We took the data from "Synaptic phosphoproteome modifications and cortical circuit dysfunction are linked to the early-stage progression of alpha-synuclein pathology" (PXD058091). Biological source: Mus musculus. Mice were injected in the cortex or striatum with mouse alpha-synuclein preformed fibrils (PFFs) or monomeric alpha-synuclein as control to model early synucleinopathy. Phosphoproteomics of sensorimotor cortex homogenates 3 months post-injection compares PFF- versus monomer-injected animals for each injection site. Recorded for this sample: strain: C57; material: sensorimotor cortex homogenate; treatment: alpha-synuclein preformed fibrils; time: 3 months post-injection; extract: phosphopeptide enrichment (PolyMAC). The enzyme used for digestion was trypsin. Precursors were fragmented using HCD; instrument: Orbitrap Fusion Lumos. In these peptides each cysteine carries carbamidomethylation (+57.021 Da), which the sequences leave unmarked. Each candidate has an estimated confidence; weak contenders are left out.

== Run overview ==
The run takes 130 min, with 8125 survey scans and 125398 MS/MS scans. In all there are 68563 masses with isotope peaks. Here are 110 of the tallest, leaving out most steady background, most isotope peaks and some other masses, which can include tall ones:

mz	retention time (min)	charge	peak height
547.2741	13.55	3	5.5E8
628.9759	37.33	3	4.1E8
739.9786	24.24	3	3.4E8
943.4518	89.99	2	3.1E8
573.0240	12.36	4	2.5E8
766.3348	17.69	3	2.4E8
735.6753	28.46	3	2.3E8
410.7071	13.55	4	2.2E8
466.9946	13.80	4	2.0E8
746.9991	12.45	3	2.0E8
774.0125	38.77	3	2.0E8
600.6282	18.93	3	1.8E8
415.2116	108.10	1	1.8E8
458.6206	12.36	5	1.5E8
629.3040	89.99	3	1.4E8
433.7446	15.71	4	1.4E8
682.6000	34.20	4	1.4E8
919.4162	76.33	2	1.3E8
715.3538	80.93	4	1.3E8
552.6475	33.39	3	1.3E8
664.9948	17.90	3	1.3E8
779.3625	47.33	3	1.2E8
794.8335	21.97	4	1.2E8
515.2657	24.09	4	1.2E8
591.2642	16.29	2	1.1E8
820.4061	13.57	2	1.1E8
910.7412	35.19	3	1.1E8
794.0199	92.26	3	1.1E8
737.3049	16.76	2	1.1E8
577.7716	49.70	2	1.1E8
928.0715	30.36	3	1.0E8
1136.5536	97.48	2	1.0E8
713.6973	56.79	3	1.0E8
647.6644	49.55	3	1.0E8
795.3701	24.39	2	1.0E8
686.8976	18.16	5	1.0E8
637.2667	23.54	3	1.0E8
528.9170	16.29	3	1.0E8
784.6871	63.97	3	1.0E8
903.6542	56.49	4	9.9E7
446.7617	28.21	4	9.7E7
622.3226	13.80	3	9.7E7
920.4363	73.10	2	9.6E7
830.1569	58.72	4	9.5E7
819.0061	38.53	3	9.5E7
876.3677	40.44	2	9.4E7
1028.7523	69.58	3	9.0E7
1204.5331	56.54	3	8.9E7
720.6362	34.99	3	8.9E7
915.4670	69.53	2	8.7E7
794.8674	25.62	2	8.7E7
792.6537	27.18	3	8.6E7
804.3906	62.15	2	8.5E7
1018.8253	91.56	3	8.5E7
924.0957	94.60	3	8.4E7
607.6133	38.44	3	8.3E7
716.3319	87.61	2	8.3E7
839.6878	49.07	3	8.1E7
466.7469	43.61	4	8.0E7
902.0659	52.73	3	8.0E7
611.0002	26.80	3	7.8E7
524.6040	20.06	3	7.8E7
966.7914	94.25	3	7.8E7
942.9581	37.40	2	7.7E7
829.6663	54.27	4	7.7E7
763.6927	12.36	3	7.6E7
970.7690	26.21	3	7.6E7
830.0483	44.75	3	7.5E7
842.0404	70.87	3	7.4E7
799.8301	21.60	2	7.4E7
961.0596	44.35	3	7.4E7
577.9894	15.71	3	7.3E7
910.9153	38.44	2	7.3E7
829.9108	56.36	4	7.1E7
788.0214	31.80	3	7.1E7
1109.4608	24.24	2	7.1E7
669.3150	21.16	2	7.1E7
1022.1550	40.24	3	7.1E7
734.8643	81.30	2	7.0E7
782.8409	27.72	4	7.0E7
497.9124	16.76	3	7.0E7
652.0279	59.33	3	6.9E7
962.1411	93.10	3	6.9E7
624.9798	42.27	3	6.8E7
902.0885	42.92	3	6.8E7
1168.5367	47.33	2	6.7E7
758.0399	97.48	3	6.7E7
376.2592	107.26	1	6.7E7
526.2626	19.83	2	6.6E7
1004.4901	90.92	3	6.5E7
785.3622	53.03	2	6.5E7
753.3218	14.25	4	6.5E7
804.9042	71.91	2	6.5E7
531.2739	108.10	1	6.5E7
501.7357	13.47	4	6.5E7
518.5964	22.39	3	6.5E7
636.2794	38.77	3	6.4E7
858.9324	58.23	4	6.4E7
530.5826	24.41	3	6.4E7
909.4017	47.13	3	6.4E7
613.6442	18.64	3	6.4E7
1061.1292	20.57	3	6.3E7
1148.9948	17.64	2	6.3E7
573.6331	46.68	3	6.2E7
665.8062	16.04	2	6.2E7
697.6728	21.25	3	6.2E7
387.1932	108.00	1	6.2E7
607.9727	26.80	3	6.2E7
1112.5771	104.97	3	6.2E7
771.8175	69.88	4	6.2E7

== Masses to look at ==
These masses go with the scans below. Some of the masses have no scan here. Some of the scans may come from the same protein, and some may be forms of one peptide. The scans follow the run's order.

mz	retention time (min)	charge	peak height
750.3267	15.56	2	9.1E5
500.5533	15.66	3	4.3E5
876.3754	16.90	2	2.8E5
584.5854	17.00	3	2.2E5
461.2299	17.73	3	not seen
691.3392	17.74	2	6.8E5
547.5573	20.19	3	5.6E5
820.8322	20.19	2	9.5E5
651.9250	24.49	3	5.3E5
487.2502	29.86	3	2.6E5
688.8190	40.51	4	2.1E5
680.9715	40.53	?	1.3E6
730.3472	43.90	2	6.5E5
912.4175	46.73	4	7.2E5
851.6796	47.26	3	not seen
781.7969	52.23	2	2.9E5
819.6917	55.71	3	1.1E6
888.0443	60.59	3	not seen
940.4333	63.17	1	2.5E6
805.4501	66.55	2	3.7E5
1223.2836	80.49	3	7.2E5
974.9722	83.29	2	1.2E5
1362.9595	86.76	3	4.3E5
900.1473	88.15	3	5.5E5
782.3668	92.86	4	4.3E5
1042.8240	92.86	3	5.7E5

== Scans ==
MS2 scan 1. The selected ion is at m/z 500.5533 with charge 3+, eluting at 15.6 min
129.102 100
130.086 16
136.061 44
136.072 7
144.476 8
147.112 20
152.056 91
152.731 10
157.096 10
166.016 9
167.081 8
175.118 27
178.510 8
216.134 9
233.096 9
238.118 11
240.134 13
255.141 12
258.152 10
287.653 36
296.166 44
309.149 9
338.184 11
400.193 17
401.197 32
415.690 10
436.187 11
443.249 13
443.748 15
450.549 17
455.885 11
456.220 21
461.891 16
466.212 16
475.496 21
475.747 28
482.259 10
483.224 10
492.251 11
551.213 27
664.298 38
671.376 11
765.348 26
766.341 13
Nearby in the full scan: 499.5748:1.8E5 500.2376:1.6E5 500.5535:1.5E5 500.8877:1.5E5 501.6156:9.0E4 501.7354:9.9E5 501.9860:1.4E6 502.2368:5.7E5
Peak assignments: y1 = 147.112 | y3 = 436.187 | y4 = 551.213 | y5 = 664.298 | y6 = 765.348 | b2 = 216.134 | y1-H2O = 129.102 | y1-NH3 = 130.086
Proposed sequence: KSAPSS[Phospho]PTLDCEK, probability 0.90 or KSAPS[Phospho]SPTLDCEK, probability 0.10
Localization is not certain.
Source protein: Nuclear distribution protein nudE-like 1 (Ndel1, Q9ERR1)

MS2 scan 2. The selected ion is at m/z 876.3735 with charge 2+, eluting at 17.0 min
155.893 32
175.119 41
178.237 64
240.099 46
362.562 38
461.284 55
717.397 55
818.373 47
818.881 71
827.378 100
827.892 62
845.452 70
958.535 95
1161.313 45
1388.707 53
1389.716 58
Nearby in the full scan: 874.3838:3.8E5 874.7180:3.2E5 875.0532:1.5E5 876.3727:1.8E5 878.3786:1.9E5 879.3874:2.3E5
Peak assignments: y1 = 175.119 | y4 = 461.284 | y6 = 717.397 | y7 = 845.452 | y8 = 958.535 | precursor-H3PO4++ = 827.378
Proposed sequence: S[Phospho]CSSYELQQQGTKR, probability 0.65 or SCSS[Phospho]YELQQQGTKR, probability 0.10 or SCS[Phospho]SYELQQQGTKR, probability 0.10 or another sequence or form, probability 0.15
Localization is not certain.
Source protein: Muscarinic acetylcholine receptor M3 (Chrm3, Q9ERZ3)

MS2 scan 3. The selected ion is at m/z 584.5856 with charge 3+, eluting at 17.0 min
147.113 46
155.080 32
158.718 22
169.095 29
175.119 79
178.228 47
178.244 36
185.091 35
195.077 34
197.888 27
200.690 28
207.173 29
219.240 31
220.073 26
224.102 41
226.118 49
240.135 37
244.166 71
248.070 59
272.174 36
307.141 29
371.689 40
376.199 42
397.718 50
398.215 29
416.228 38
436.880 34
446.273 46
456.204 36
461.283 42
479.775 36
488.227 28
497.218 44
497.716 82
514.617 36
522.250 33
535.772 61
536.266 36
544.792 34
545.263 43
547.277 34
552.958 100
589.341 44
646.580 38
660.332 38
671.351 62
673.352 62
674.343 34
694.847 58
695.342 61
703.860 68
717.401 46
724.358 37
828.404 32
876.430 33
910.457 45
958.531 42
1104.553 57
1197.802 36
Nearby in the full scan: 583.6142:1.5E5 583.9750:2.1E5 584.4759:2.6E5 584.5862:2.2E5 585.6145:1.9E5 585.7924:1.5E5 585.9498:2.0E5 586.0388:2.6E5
Peak assignments: y1 = 175.119 | y4 = 461.283 | y5 = 589.341 | y6 = 717.401 | y8++ = 479.775 | b2 = 248.070 | y11-H3PO4++ = 660.332 | y12-H3PO4++ = 703.860 | a2 = 220.073
Proposed sequence: SCSS[Phospho]YELQQQGTKR, probability 0.80 or SCS[Phospho]SYELQQQGTKR, probability 0.15
Localization is not certain.
Source protein: Muscarinic acetylcholine receptor M3 (Chrm3, Q9ERZ3)

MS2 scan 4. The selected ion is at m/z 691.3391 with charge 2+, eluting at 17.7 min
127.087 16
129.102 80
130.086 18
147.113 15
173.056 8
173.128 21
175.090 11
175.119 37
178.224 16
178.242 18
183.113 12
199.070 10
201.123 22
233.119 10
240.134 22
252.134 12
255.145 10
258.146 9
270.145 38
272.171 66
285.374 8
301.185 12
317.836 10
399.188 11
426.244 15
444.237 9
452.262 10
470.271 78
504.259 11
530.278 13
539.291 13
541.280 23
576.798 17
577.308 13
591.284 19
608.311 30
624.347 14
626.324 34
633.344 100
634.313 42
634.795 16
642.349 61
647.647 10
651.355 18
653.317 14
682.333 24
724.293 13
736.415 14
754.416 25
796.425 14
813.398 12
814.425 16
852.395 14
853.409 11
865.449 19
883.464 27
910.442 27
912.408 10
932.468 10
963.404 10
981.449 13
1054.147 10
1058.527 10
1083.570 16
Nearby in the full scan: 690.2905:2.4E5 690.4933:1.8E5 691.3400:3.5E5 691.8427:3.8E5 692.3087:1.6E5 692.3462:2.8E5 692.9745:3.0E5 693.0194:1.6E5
Peak assignments: y1 = 175.119 | y2 = 272.171 | y4 = 470.271 | y6 = 724.293 | y7 = 852.395 | y8 = 981.449 | y10++ = 591.284 | y11++ = 634.795 | b2 = 201.123 | b5 = 530.278 | b8 = 912.408 | y2-NH3 = 255.145 | y4-H2O = 452.262 | y5-H3PO4 = 539.291 | y6-H3PO4 = 626.324 | y7-H3PO4 = 754.416 | y8-H3PO4 = 883.464 | y10-H3PO4 = 1083.570 | b2-H2O = 183.113 | b3-H2O = 270.145 | b8-H3PO4 = 814.425 | a2 = 173.128 | precursor-H3PO4++ = 642.349 | precursor-H2O++ = 682.333 | int EK-H2O = 240.134 | int EK = 258.146
Proposed sequence: LSSLEKSS[Phospho]PTPR, probability 0.60 or LSSLEKS[Phospho]SPTPR, probability 0.35
Localization is not certain.
Source protein: Elongation factor 1-delta (Eef1d, P57776)

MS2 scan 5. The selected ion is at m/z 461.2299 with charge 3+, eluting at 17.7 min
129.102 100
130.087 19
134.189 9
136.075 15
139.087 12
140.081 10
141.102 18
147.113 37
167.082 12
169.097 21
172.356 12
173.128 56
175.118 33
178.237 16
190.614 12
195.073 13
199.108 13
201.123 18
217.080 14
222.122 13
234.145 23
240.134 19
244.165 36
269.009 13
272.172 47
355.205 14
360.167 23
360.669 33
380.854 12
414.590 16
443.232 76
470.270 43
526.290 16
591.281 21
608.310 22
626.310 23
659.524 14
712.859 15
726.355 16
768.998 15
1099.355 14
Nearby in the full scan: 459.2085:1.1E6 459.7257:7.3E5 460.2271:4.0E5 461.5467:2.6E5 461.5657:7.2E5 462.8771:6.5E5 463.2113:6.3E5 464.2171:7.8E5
Peak assignments: y1 = 175.118 | y2 = 272.172 | y4 = 470.270 | y10++ = 591.281 | b2 = 201.123 | y3-H2O = 355.205 | a2 = 173.128
Proposed sequence: LSSLEKSS[Phospho]PTPR, probability 0.65 or LSSLEKS[Phospho]SPTPR, probability 0.15 or LSS[Phospho]LEKSSPTPR, probability 0.05
Localization is not certain.
Source protein: Elongation factor 1-delta (Eef1d, P57776)

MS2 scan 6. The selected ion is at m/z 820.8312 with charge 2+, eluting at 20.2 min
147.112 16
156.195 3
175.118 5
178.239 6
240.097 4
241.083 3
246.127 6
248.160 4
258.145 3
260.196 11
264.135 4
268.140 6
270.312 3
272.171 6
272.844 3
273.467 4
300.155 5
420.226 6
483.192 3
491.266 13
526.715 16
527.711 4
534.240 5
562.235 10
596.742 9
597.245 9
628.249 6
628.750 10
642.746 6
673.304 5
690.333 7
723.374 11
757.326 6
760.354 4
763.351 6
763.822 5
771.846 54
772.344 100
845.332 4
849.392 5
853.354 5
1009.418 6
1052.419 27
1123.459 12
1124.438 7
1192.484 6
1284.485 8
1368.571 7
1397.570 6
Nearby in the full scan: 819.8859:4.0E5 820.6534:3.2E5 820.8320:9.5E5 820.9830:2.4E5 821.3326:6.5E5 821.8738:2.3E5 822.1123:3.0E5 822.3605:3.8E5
Peak assignments: y1 = 147.112 | y2 = 260.196 | y3 = 420.226 | y4 = 491.266 | y7 = 853.354 | b2-H3PO4 = 268.140 | b4-H3PO4 = 534.240 | b6-H3PO4 = 690.333 | b9-H3PO4 = 1052.419 | b9-H3PO4++ = 526.715 | b10-H3PO4 = 1123.459 | b10-H3PO4++ = 562.235 | precursor-H3PO4++ = 771.846 | precursor-H3PO4++ isotope = 772.344
Proposed sequence: [Acetyl]-S[Phospho]RHEGVSCDACLK, probability 0.99
Source protein: E3 ubiquitin-protein ligase KCMF1 (Kcmf1, Q80UY2)

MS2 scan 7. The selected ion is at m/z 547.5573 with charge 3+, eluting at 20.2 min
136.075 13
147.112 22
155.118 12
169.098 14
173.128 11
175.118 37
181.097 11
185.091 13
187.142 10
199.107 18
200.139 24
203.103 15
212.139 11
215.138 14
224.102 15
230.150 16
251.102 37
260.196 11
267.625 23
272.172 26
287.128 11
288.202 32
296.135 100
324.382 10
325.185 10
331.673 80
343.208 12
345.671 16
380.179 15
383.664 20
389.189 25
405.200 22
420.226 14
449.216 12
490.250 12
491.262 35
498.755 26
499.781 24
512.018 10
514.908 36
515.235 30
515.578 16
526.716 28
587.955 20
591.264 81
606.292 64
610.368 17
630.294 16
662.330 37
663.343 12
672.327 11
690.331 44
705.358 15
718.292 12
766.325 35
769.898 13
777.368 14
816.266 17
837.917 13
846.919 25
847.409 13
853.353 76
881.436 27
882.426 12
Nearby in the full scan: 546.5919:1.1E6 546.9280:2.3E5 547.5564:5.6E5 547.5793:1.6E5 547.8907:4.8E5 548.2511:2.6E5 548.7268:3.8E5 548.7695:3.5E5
The same neutral mass as scan 6, at another charge and at about the same time. Recurring here: that scan's y1, y2, y3, y4 and y7.
Peak assignments: y1 = 147.112 | y2 = 260.196 | y3 = 420.226 | y4 = 491.262 | y5 = 606.292 | y6 = 766.325 | y6++ = 383.664 | y7 = 853.353 | b3-H3PO4 = 405.200 | b3-H3PO4++ = 203.103 | b4-H3PO4++ = 267.625 | b5-H3PO4 = 591.264 | b5-H3PO4++ = 296.135 | b6-H3PO4 = 690.331 | b6-H3PO4++ = 345.671 | b7-H3PO4 = 777.368 | b7-H3PO4++ = 389.189 | b9-H3PO4++ = 526.716
Proposed sequence: [Acetyl]-S[Phospho]RHEGVSCDACLK, probability 0.99
Source protein: E3 ubiquitin-protein ligase KCMF1 (Kcmf1, Q80UY2)

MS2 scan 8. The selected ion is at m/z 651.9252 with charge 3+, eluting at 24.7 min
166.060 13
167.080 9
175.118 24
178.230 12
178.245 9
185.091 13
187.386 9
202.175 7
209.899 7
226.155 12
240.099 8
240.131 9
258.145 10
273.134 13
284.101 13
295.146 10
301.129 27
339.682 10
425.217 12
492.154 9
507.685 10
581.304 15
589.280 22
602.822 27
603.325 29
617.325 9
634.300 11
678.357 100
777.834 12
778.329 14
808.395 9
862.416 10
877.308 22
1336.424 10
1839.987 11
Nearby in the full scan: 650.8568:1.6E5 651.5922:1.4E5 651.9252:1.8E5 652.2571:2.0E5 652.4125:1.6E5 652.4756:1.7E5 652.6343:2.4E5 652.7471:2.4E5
Peak assignments: -
Proposed sequence: unknown

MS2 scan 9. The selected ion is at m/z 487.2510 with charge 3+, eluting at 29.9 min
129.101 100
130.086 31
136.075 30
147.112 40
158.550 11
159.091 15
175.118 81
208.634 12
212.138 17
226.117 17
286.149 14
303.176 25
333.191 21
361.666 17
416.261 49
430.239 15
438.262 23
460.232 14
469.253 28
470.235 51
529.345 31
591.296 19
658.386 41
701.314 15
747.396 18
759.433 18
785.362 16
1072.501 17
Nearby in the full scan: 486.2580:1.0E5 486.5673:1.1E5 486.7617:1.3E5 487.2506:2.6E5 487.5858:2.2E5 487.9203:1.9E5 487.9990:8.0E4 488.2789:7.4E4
Peak assignments: y1 = 175.118 | y2 = 303.176 | y3 = 416.261 | y3++ = 208.634 | y4 = 529.345 | y5 = 658.386 | y6 = 759.433 | b6 = 701.314 | y2-NH3 = 286.149
Proposed sequence: KEEDQATEILQR, probability 0.99
Source protein: Solute carrier family 2, facilitated glucose transporter member 3 (Slc2a3, P32037)

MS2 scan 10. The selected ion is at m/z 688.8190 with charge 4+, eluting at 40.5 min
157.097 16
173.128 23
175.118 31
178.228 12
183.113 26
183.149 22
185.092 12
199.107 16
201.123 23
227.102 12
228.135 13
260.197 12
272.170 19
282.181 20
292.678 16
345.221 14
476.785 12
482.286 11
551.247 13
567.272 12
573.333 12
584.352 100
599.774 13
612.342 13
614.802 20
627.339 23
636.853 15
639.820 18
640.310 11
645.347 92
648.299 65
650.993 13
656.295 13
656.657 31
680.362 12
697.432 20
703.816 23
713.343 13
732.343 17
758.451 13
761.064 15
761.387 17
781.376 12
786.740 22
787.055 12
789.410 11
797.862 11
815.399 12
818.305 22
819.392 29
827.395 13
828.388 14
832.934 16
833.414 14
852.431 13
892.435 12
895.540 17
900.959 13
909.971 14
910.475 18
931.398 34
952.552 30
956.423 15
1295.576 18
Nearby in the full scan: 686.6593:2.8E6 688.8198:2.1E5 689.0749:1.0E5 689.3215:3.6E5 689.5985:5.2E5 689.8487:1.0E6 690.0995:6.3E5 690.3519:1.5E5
Peak assignments: y1 = 175.118 | y3 = 345.221 | y4 = 482.286 | y6 = 713.343 | y7 = 827.395 | y8 = 956.423 | y11++ = 599.774 | y12 = 1295.576 | y12++ = 648.299 | b2 = 201.123 | b7 = 818.305 | b8 = 931.398 | y13-NH3++ = 703.816 | b2-H2O = 183.113 | b8-H3PO4 = 833.414 | b12-H2O++ = 656.295 | b13-H3PO4++ = 680.362 | b15-NH3++ = 797.862 | a2 = 173.128
Proposed sequence: ISHTS[Phospho]PDIPLSTQPGGQENCAHAVR, probability 0.75 or IS[Phospho]HTSPDIPLSTQPGGQENCAHAVR, probability 0.10 or ISHT[Phospho]SPDIPLSTQPGGQENCAHAVR, probability 0.05
Localization is not certain.
Source protein: Synaptotagmin-9 (Syt9, Q9R0N9)

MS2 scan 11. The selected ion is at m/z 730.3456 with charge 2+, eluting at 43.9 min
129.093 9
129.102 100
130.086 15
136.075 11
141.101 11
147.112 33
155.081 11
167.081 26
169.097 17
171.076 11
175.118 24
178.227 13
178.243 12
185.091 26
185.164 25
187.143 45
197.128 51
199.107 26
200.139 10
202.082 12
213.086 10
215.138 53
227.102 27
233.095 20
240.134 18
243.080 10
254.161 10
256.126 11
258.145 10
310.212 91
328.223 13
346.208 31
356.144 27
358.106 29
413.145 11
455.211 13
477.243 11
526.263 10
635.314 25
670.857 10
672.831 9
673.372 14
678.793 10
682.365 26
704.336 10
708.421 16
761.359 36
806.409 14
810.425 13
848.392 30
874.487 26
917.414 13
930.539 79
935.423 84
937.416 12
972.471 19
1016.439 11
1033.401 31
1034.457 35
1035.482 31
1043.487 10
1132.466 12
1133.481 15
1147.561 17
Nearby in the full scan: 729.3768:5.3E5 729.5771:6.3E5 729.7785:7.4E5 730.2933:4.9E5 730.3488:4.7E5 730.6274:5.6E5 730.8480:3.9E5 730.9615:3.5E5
Peak assignments: y1 = 147.112 | y4 = 346.208 | y5 = 477.243 | y7 = 635.314 | y11 = 1033.401 | y12 = 1132.466 | b2 = 215.138 | b3 = 328.223 | y1-H2O = 129.102 | y1-NH3 = 130.086 | y2-H2O = 200.139 | y8-H3PO4 = 704.336 | y9-H3PO4 = 761.359 | y10-H3PO4 = 848.392 | y11-H3PO4 = 935.423 | b2-H2O = 197.128 | b3-H2O = 310.212 | a2 = 187.143
Proposed sequence: ITLVSSGS[Phospho]GTMGAAK, probability 0.95
Source protein: Flotillin-1 (Flot1, O08917)

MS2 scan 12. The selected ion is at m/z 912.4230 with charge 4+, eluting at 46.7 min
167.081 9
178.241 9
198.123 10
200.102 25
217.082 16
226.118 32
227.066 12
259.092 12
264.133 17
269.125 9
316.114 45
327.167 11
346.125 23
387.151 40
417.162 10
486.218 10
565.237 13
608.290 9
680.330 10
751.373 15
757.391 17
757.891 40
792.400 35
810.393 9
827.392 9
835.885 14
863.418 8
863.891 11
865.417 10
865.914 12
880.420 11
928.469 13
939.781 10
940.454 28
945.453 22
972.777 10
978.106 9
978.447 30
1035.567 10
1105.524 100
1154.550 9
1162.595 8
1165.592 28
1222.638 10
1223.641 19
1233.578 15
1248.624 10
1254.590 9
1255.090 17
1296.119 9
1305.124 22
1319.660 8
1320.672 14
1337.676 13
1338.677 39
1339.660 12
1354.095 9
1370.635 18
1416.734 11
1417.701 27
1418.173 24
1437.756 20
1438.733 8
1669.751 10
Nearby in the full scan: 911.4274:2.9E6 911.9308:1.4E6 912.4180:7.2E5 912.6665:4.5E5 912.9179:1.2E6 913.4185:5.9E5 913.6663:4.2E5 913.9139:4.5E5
Peak assignments: y3++ = 226.118 | y5 = 680.330 | y6 = 751.373 | y7 = 880.420 | y9 = 1105.524 | y10 = 1233.578 | y11 = 1370.635 | y14 = 1669.751 | y24++ = 1354.095 | y26+++ = 978.106 | b3 = 200.102 | b10 = 940.454 | y10-H2O++ = 608.290 | y21-H3PO4++ = 1154.550 | y23-H3PO4++ = 1254.590 | y24-H3PO4++ = 1305.124 | y26-H3PO4++ = 1417.701 | int PQT = 327.167 | int SEE = 346.125 | int ASEE = 417.162 | int PSDHQ = 565.237 | y26+++ isotope = 978.447 | y23-H3PO4++ isotope = 1255.090
Proposed sequence: AGAASEEVPQTSLSSARPGT[Phospho]PSDHQPQEATQFER, probability 0.30 or AGAASEEVPQTSLS[Phospho]SARPGTPSDHQPQEATQFER, probability 0.25 or AGAASEEVPQTSLSS[Phospho]ARPGTPSDHQPQEATQFER, probability 0.20 or AGAASEEVPQTS[Phospho]LSSARPGTPSDHQPQEATQFER, probability 0.10
Localization is not certain.
Source protein: a variant or close relative of GRB10-interacting GYF protein 2 (Gigyf2, Q6Y7W8)

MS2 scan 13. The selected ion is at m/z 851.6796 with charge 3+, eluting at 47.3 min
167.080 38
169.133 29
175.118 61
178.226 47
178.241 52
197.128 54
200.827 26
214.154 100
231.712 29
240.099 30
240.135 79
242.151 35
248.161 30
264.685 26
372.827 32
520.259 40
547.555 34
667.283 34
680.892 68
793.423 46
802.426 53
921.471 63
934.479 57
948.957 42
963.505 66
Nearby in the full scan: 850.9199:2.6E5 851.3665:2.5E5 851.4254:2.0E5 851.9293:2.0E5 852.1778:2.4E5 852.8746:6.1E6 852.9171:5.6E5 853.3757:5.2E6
Peak assignments: -
Proposed sequence: none found

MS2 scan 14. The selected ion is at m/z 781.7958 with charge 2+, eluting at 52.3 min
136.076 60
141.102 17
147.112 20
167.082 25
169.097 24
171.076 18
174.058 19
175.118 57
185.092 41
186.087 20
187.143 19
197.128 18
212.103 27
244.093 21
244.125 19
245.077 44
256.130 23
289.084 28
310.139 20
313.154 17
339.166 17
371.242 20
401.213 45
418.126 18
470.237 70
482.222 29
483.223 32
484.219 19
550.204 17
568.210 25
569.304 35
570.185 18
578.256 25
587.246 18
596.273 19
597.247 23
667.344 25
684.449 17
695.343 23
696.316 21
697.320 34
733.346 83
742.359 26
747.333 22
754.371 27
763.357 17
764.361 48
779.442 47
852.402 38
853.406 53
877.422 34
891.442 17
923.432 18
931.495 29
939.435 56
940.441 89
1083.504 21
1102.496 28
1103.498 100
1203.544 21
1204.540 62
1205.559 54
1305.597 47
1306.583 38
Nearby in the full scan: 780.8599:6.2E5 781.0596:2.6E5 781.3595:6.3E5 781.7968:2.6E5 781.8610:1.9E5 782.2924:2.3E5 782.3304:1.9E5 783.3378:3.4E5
Peak assignments: y1 = 175.118 | y3 = 401.213 | y4 = 568.210 | y7 = 877.422 | b1 = 174.058 | b2 = 289.084 | b3 = 418.126 | y4-H3PO4 = 470.237 | y4-H2O = 550.204 | y5-H3PO4 = 569.304 | y7-H3PO4 = 779.442
Proposed sequence: [Acetyl]-MDETS[Phospho]PLVS[Phospho]PER, probability 0.85 or [Acetyl]-MDET[Phospho]SPLVS[Phospho]PER, probability 0.15
Localization is not certain.
Source protein: Phosphatidylinositol 4-kinase type 2-alpha (Pi4k2a, Q2TBE6)
Looks chimeric with: AGQTTYSGVVDCFR [z=2] - y4 = 597.247 | y5 = 696.316 | y7 = 852.402 | y8 = 939.435 | y9 = 1102.496 | y10 = 1203.544

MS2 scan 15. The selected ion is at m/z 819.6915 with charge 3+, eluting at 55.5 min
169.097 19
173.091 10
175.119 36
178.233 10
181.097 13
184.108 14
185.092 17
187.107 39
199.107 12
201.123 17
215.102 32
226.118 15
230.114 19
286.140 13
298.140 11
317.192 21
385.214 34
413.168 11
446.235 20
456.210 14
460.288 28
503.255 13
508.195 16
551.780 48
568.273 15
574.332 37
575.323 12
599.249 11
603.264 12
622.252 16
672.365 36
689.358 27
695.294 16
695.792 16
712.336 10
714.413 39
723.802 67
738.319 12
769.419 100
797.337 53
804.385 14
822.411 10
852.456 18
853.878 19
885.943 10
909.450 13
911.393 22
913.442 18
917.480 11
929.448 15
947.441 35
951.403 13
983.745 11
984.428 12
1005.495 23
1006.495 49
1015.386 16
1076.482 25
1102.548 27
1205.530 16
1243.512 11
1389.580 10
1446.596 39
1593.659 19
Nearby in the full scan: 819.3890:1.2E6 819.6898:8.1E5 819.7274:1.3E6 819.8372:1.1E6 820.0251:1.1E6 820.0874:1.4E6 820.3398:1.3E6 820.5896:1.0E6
Peak assignments: y1 = 175.119 | y4 = 460.288 | y6 = 672.365 | y7 = 769.419 | y7++ = 385.214 | b2 = 215.102 | b3 = 286.140 | y8-H3PO4 = 852.456 | b5-H3PO4 = 456.210 | a2 = 187.107
Proposed sequence: DVATS[Phospho]PISPTENNTT[Phospho]PPDALTR, probability 0.35 or DVATSPIS[Phospho]PTENNTT[Phospho]PPDALTR, probability 0.20 or DVATS[Phospho]PIS[Phospho]PTENNTTPPDALTR, probability 0.10 or DVATSPISPTENNT[Phospho]T[Phospho]PPDALTR, probability 0.05 or another sequence or form, probability 0.30
Localization is not certain.
Source protein: Serine/threonine-protein kinase PAK 1 (Pak1, O88643), if the peptide is right

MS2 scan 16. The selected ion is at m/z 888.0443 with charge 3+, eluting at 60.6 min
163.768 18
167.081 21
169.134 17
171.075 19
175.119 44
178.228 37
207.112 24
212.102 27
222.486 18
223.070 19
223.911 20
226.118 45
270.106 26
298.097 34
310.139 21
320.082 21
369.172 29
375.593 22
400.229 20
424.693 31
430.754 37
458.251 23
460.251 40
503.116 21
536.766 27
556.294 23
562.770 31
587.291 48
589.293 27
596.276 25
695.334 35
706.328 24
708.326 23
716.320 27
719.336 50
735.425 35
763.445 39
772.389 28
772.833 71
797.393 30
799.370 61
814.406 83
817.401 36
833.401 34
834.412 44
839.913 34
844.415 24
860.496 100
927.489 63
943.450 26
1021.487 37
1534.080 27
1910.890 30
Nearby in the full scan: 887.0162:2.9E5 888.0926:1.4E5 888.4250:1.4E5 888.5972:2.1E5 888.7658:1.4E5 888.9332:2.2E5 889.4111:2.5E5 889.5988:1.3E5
Peak assignments: -
Proposed sequence: no reliable match

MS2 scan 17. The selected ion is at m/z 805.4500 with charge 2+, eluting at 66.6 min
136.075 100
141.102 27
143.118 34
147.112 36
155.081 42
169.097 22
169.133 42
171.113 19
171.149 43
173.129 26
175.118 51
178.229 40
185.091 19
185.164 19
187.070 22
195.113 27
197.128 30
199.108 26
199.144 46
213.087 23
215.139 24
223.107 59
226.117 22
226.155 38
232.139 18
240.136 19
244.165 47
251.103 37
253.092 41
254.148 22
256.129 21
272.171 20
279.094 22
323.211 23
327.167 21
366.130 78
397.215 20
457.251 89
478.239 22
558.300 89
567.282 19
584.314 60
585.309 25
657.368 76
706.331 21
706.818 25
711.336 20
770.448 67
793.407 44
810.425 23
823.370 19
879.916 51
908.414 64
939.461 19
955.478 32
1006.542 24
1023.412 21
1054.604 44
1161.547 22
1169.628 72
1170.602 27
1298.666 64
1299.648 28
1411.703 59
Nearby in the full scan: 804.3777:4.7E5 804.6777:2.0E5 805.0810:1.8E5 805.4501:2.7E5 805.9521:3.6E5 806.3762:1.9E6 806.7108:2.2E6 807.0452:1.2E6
Peak assignments: y1 = 175.118 | y2 = 232.139 | y5 = 457.251 | y6 = 558.300 | y7 = 657.368 | y8 = 770.448 | y11 = 1054.604 | y12 = 1169.628 | y12++ = 585.309 | y13 = 1298.666 | b2 = 199.144 | a2 = 171.149 | int PGA = 226.117 | int TPG = 256.129 | int TPGA = 327.167
Proposed sequence: VVLEDGNLLVTPGAGR, probability 0.99
Source protein: Dihydropyrimidinase-related protein 4 (Dpysl4, O35098)

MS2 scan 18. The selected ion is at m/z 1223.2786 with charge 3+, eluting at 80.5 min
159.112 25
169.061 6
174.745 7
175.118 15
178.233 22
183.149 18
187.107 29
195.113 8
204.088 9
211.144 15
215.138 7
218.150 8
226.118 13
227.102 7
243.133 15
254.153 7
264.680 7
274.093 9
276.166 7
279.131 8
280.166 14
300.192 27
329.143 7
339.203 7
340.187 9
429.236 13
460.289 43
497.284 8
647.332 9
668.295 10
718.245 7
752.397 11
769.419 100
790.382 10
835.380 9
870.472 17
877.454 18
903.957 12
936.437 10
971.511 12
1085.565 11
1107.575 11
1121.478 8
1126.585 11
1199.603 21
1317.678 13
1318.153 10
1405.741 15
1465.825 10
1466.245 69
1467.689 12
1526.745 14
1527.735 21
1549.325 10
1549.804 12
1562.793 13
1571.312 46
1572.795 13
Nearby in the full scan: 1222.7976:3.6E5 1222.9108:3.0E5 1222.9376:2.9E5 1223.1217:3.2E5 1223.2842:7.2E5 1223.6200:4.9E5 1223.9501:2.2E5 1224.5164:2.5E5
Peak assignments: y1 = 175.118 | y2 = 276.166 | y4 = 460.289 | y7 = 769.419 | y8 = 870.472 | y9 = 971.511 | y10 = 1085.565 | y11 = 1199.603 | y14 = 1526.745 | b2 = 187.107 | b3 = 300.192 | b4 = 429.236 | b13 = 1405.741 | y7-NH3 = 752.397 | a2 = 159.112 | int PL-CO = 183.149 | int PP = 195.113 | int PL = 211.144 | int LT = 215.138 | int EP = 227.102 | int IE = 243.133 | int IEP = 340.187
Proposed sequence: SVIEPLPVTPTRDVATSPIS[Phospho]PTENNTTPPDALTR picked at isotope +1, probability 0.30 or SVIEPLPVTPTRDVATS[Phospho]PISPTENNTTPPDALTR picked at isotope +1, probability 0.30 or SVIEPLPVT[Phospho]PTRDVATSPISPTENNTTPPDALTR picked at isotope +1, probability 0.15 or another sequence or form, probability 0.25
Localization is not certain.
Source protein: Serine/threonine-protein kinase PAK 1 (Pak1, O88643), if the peptide is right

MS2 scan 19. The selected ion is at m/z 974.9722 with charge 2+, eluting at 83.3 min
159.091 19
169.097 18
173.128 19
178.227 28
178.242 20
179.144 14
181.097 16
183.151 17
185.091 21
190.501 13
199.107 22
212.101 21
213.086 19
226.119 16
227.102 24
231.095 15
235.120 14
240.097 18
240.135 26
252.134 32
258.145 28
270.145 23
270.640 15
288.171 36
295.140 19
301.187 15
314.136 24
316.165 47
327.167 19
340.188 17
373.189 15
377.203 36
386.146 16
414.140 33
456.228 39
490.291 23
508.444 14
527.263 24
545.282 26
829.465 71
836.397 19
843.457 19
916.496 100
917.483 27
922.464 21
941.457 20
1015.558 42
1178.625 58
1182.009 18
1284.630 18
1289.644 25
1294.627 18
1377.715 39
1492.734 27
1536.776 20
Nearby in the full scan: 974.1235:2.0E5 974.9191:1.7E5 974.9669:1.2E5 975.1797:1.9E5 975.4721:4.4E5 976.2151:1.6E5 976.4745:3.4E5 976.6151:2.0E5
Peak assignments: y3 = 377.203 | y4 = 490.291 | y7 = 829.465 | y8 = 916.496 | y9 = 1015.558 | y10 = 1178.625 | y12 = 1377.715 | b3 = 414.140 | y2-H2O = 258.145 | y11-NH3 = 1289.644 | b3-H3PO4 = 316.165 | b4-H3PO4 = 373.189 | b8-H3PO4 = 836.397 | a3 = 386.146 | int SP = 185.091 | int PE-CO = 199.107 | int TE-H2O = 213.086 | int PE = 227.102 | int TE = 231.095 | int SPE = 314.136 | int PEL = 340.188
Proposed sequence: S[Phospho]FVGTAQYVSPELLTEK, probability 0.99
Source protein: 3-phosphoinositide-dependent protein kinase 1 (Pdpk1, Q9Z2A0)

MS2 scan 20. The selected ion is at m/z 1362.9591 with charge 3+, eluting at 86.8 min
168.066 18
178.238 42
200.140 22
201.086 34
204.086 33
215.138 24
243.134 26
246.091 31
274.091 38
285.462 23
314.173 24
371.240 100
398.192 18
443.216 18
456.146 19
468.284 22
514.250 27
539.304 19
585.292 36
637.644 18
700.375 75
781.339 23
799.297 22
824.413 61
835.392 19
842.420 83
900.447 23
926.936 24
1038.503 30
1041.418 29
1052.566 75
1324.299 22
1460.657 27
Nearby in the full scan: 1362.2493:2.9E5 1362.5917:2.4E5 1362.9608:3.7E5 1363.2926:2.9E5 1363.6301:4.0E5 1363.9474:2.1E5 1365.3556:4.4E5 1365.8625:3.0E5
Peak assignments: y3 = 371.240 | b2 = 243.134 | b3 = 314.173 | b4 = 443.216 | b5 = 514.250 | b6 = 585.292 | b8 = 842.420 | b10 = 1052.566 | y8-H3PO4 = 900.447 | b8-H2O = 824.413 | b19-NH3++ = 1038.503 | a2 = 215.138 | int AK = 200.140 | int AE = 201.086 | int KEPL = 468.284
Proposed sequence: ELAEAAKEPLPVEQDDDIEVIVDETSDHTEETS[Phospho]PVR picked at isotope +1, probability 0.80 or ELAEAAKEPLPVEQDDDIEVIVDETSDHTEET[Phospho]SPVR picked at isotope +1, probability 0.05 or another sequence or form, probability 0.15
Localization is not certain.
Source protein: Autophagy-related protein 16-1 (Atg16l1, Q8C0J2)

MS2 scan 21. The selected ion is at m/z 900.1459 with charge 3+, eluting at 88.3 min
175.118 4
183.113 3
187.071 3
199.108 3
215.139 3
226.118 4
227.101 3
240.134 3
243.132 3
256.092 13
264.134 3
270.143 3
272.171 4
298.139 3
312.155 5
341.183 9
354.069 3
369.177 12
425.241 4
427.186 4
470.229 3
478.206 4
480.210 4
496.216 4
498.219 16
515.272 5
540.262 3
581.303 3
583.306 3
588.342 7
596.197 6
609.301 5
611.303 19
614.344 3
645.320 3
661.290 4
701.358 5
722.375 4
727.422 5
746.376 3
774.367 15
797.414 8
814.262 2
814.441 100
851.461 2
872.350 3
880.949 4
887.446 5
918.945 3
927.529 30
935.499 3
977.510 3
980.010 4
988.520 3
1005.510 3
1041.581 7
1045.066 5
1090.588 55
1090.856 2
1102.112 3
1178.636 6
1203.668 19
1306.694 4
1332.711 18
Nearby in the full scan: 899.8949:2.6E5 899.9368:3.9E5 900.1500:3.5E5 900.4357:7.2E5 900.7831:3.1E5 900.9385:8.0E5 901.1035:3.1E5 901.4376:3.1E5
Peak assignments: y1 = 175.118 | y2 = 272.171 | y4 = 515.272 | y5 = 614.344 | y6 = 727.422 | y8 = 927.529 | y9 = 1041.581 | y10 = 1178.636 | y11 = 1306.694 | y19++ = 988.520 | y20++ = 1045.066 | b5 = 496.216 | b6 = 609.301 | b7 = 722.375 | b13++ = 611.303 | y10-NH3++ = 581.303 | y19-NH3++ = 980.010 | b5-H2O = 478.206
Proposed sequence: DGVSHLIQSGGLGGLQHNTVLVGWPR picked at isotope +1, probability 0.90
Source protein: Solute carrier family 12 member 5 (Slc12a5, Q91V14)

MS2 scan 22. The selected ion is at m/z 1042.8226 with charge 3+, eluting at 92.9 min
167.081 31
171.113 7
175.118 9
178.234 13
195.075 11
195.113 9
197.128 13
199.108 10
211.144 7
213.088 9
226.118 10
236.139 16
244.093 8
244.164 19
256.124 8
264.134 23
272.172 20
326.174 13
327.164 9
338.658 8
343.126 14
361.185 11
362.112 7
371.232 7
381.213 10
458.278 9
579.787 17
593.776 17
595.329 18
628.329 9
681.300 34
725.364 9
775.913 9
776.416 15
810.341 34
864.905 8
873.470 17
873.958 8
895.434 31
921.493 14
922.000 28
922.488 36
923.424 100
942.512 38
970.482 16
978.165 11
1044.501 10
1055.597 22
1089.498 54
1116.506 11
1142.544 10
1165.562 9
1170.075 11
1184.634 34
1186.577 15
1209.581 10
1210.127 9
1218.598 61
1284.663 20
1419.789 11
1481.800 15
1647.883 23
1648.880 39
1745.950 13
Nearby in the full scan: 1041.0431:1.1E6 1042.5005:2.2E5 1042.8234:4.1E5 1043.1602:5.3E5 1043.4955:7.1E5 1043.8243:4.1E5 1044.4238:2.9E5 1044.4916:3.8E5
Peak assignments: y1 = 175.118 | y2 = 272.172 | y4 = 458.278 | y5 = 595.329 | y8 = 942.512 | y9 = 1055.597 | y10 = 1184.634 | y13 = 1481.800 | y17++ = 970.482 | b5 = 681.300 | b6 = 810.341 | b7 = 923.424 | y14-H3PO4++ = 775.913 | y15-H3PO4 = 1647.883 | y15-NH3++ = 864.905 | y17-H3PO4++ = 921.493 | b9-H3PO4 = 1089.498 | b10-H3PO4++ = 593.776 | a7 = 895.434 | int PT-CO = 171.113 | int PP = 195.113 | int VP = 197.128 | int PT = 199.108 | int LP = 211.144 | int PS[Phospho]P = 362.112 | y14-H3PO4++ isotope = 776.416 | y17-H3PO4++ isotope = 922.000 | y15-H3PO4 isotope = 1648.880
Proposed sequence: FRDFDELPS[Phospho]PPPS[Phospho]PTVEISFLHSVPR, probability 0.98
Source protein: G-protein coupled receptor 165 (Gpr165, Q3V3A3)

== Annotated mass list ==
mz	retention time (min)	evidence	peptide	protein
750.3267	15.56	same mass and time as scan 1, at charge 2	KSAPSS[Phospho]PTLDCEK (site uncertain)	Ndel1
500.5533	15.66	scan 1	KSAPSS[Phospho]PTLDCEK (site uncertain)	Ndel1
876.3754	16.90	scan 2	S[Phospho]CSSYELQQQGTKR (site uncertain)	Chrm3
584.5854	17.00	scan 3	SCSS[Phospho]YELQQQGTKR (site uncertain)	Chrm3
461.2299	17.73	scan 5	LSSLEKSS[Phospho]PTPR (site uncertain)	Eef1d
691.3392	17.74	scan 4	LSSLEKSS[Phospho]PTPR (site uncertain)	Eef1d
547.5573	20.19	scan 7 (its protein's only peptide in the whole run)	[Acetyl]-S[Phospho]RHEGVSCDACLK	Kcmf1 (rests on one peptide)
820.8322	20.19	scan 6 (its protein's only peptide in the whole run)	[Acetyl]-S[Phospho]RHEGVSCDACLK	Kcmf1 (rests on one peptide)
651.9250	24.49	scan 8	unknown	-
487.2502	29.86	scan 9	KEEDQATEILQR	Slc2a3
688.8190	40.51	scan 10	ISHTS[Phospho]PDIPLSTQPGGQENCAHAVR (site uncertain)	Syt9
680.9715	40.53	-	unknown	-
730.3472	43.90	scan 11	ITLVSSGS[Phospho]GTMGAAK	Flot1
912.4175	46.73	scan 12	AGAASEEVPQTSLSSARPGT[Phospho]PSDHQPQEATQFER (site uncertain)	a variant or close relative of Gigyf2
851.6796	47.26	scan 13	unknown	-
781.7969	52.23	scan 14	[Acetyl]-MDETS[Phospho]PLVS[Phospho]PER (site uncertain)	Pi4k2a
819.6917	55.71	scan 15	DVATS[Phospho]PISPTENNTT[Phospho]PPDALTR (only a guess)	Pak1, if the peptide is right
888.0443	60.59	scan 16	unknown	-
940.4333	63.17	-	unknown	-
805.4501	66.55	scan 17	VVLEDGNLLVTPGAGR	Dpysl4
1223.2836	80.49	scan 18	SVIEPLPVTPTRDVATSPIS[Phospho]PTENNTTPPDALTR picked at isotope +1 (only a guess)	Pak1, if the peptide is right
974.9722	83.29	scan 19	S[Phospho]FVGTAQYVSPELLTEK	Pdpk1
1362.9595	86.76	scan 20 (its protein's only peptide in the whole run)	ELAEAAKEPLPVEQDDDIEVIVDETSDHTEETS[Phospho]PVR picked at isotope +1 (site uncertain)	Atg16l1 (rests on one peptide)
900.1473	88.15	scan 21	DGVSHLIQSGGLGGLQHNTVLVGWPR picked at isotope +1	Slc12a5
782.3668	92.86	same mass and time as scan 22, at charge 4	FRDFDELPS[Phospho]PPPS[Phospho]PTVEISFLHSVPR	Gpr165
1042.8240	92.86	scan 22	FRDFDELPS[Phospho]PPPS[Phospho]PTVEISFLHSVPR	Gpr165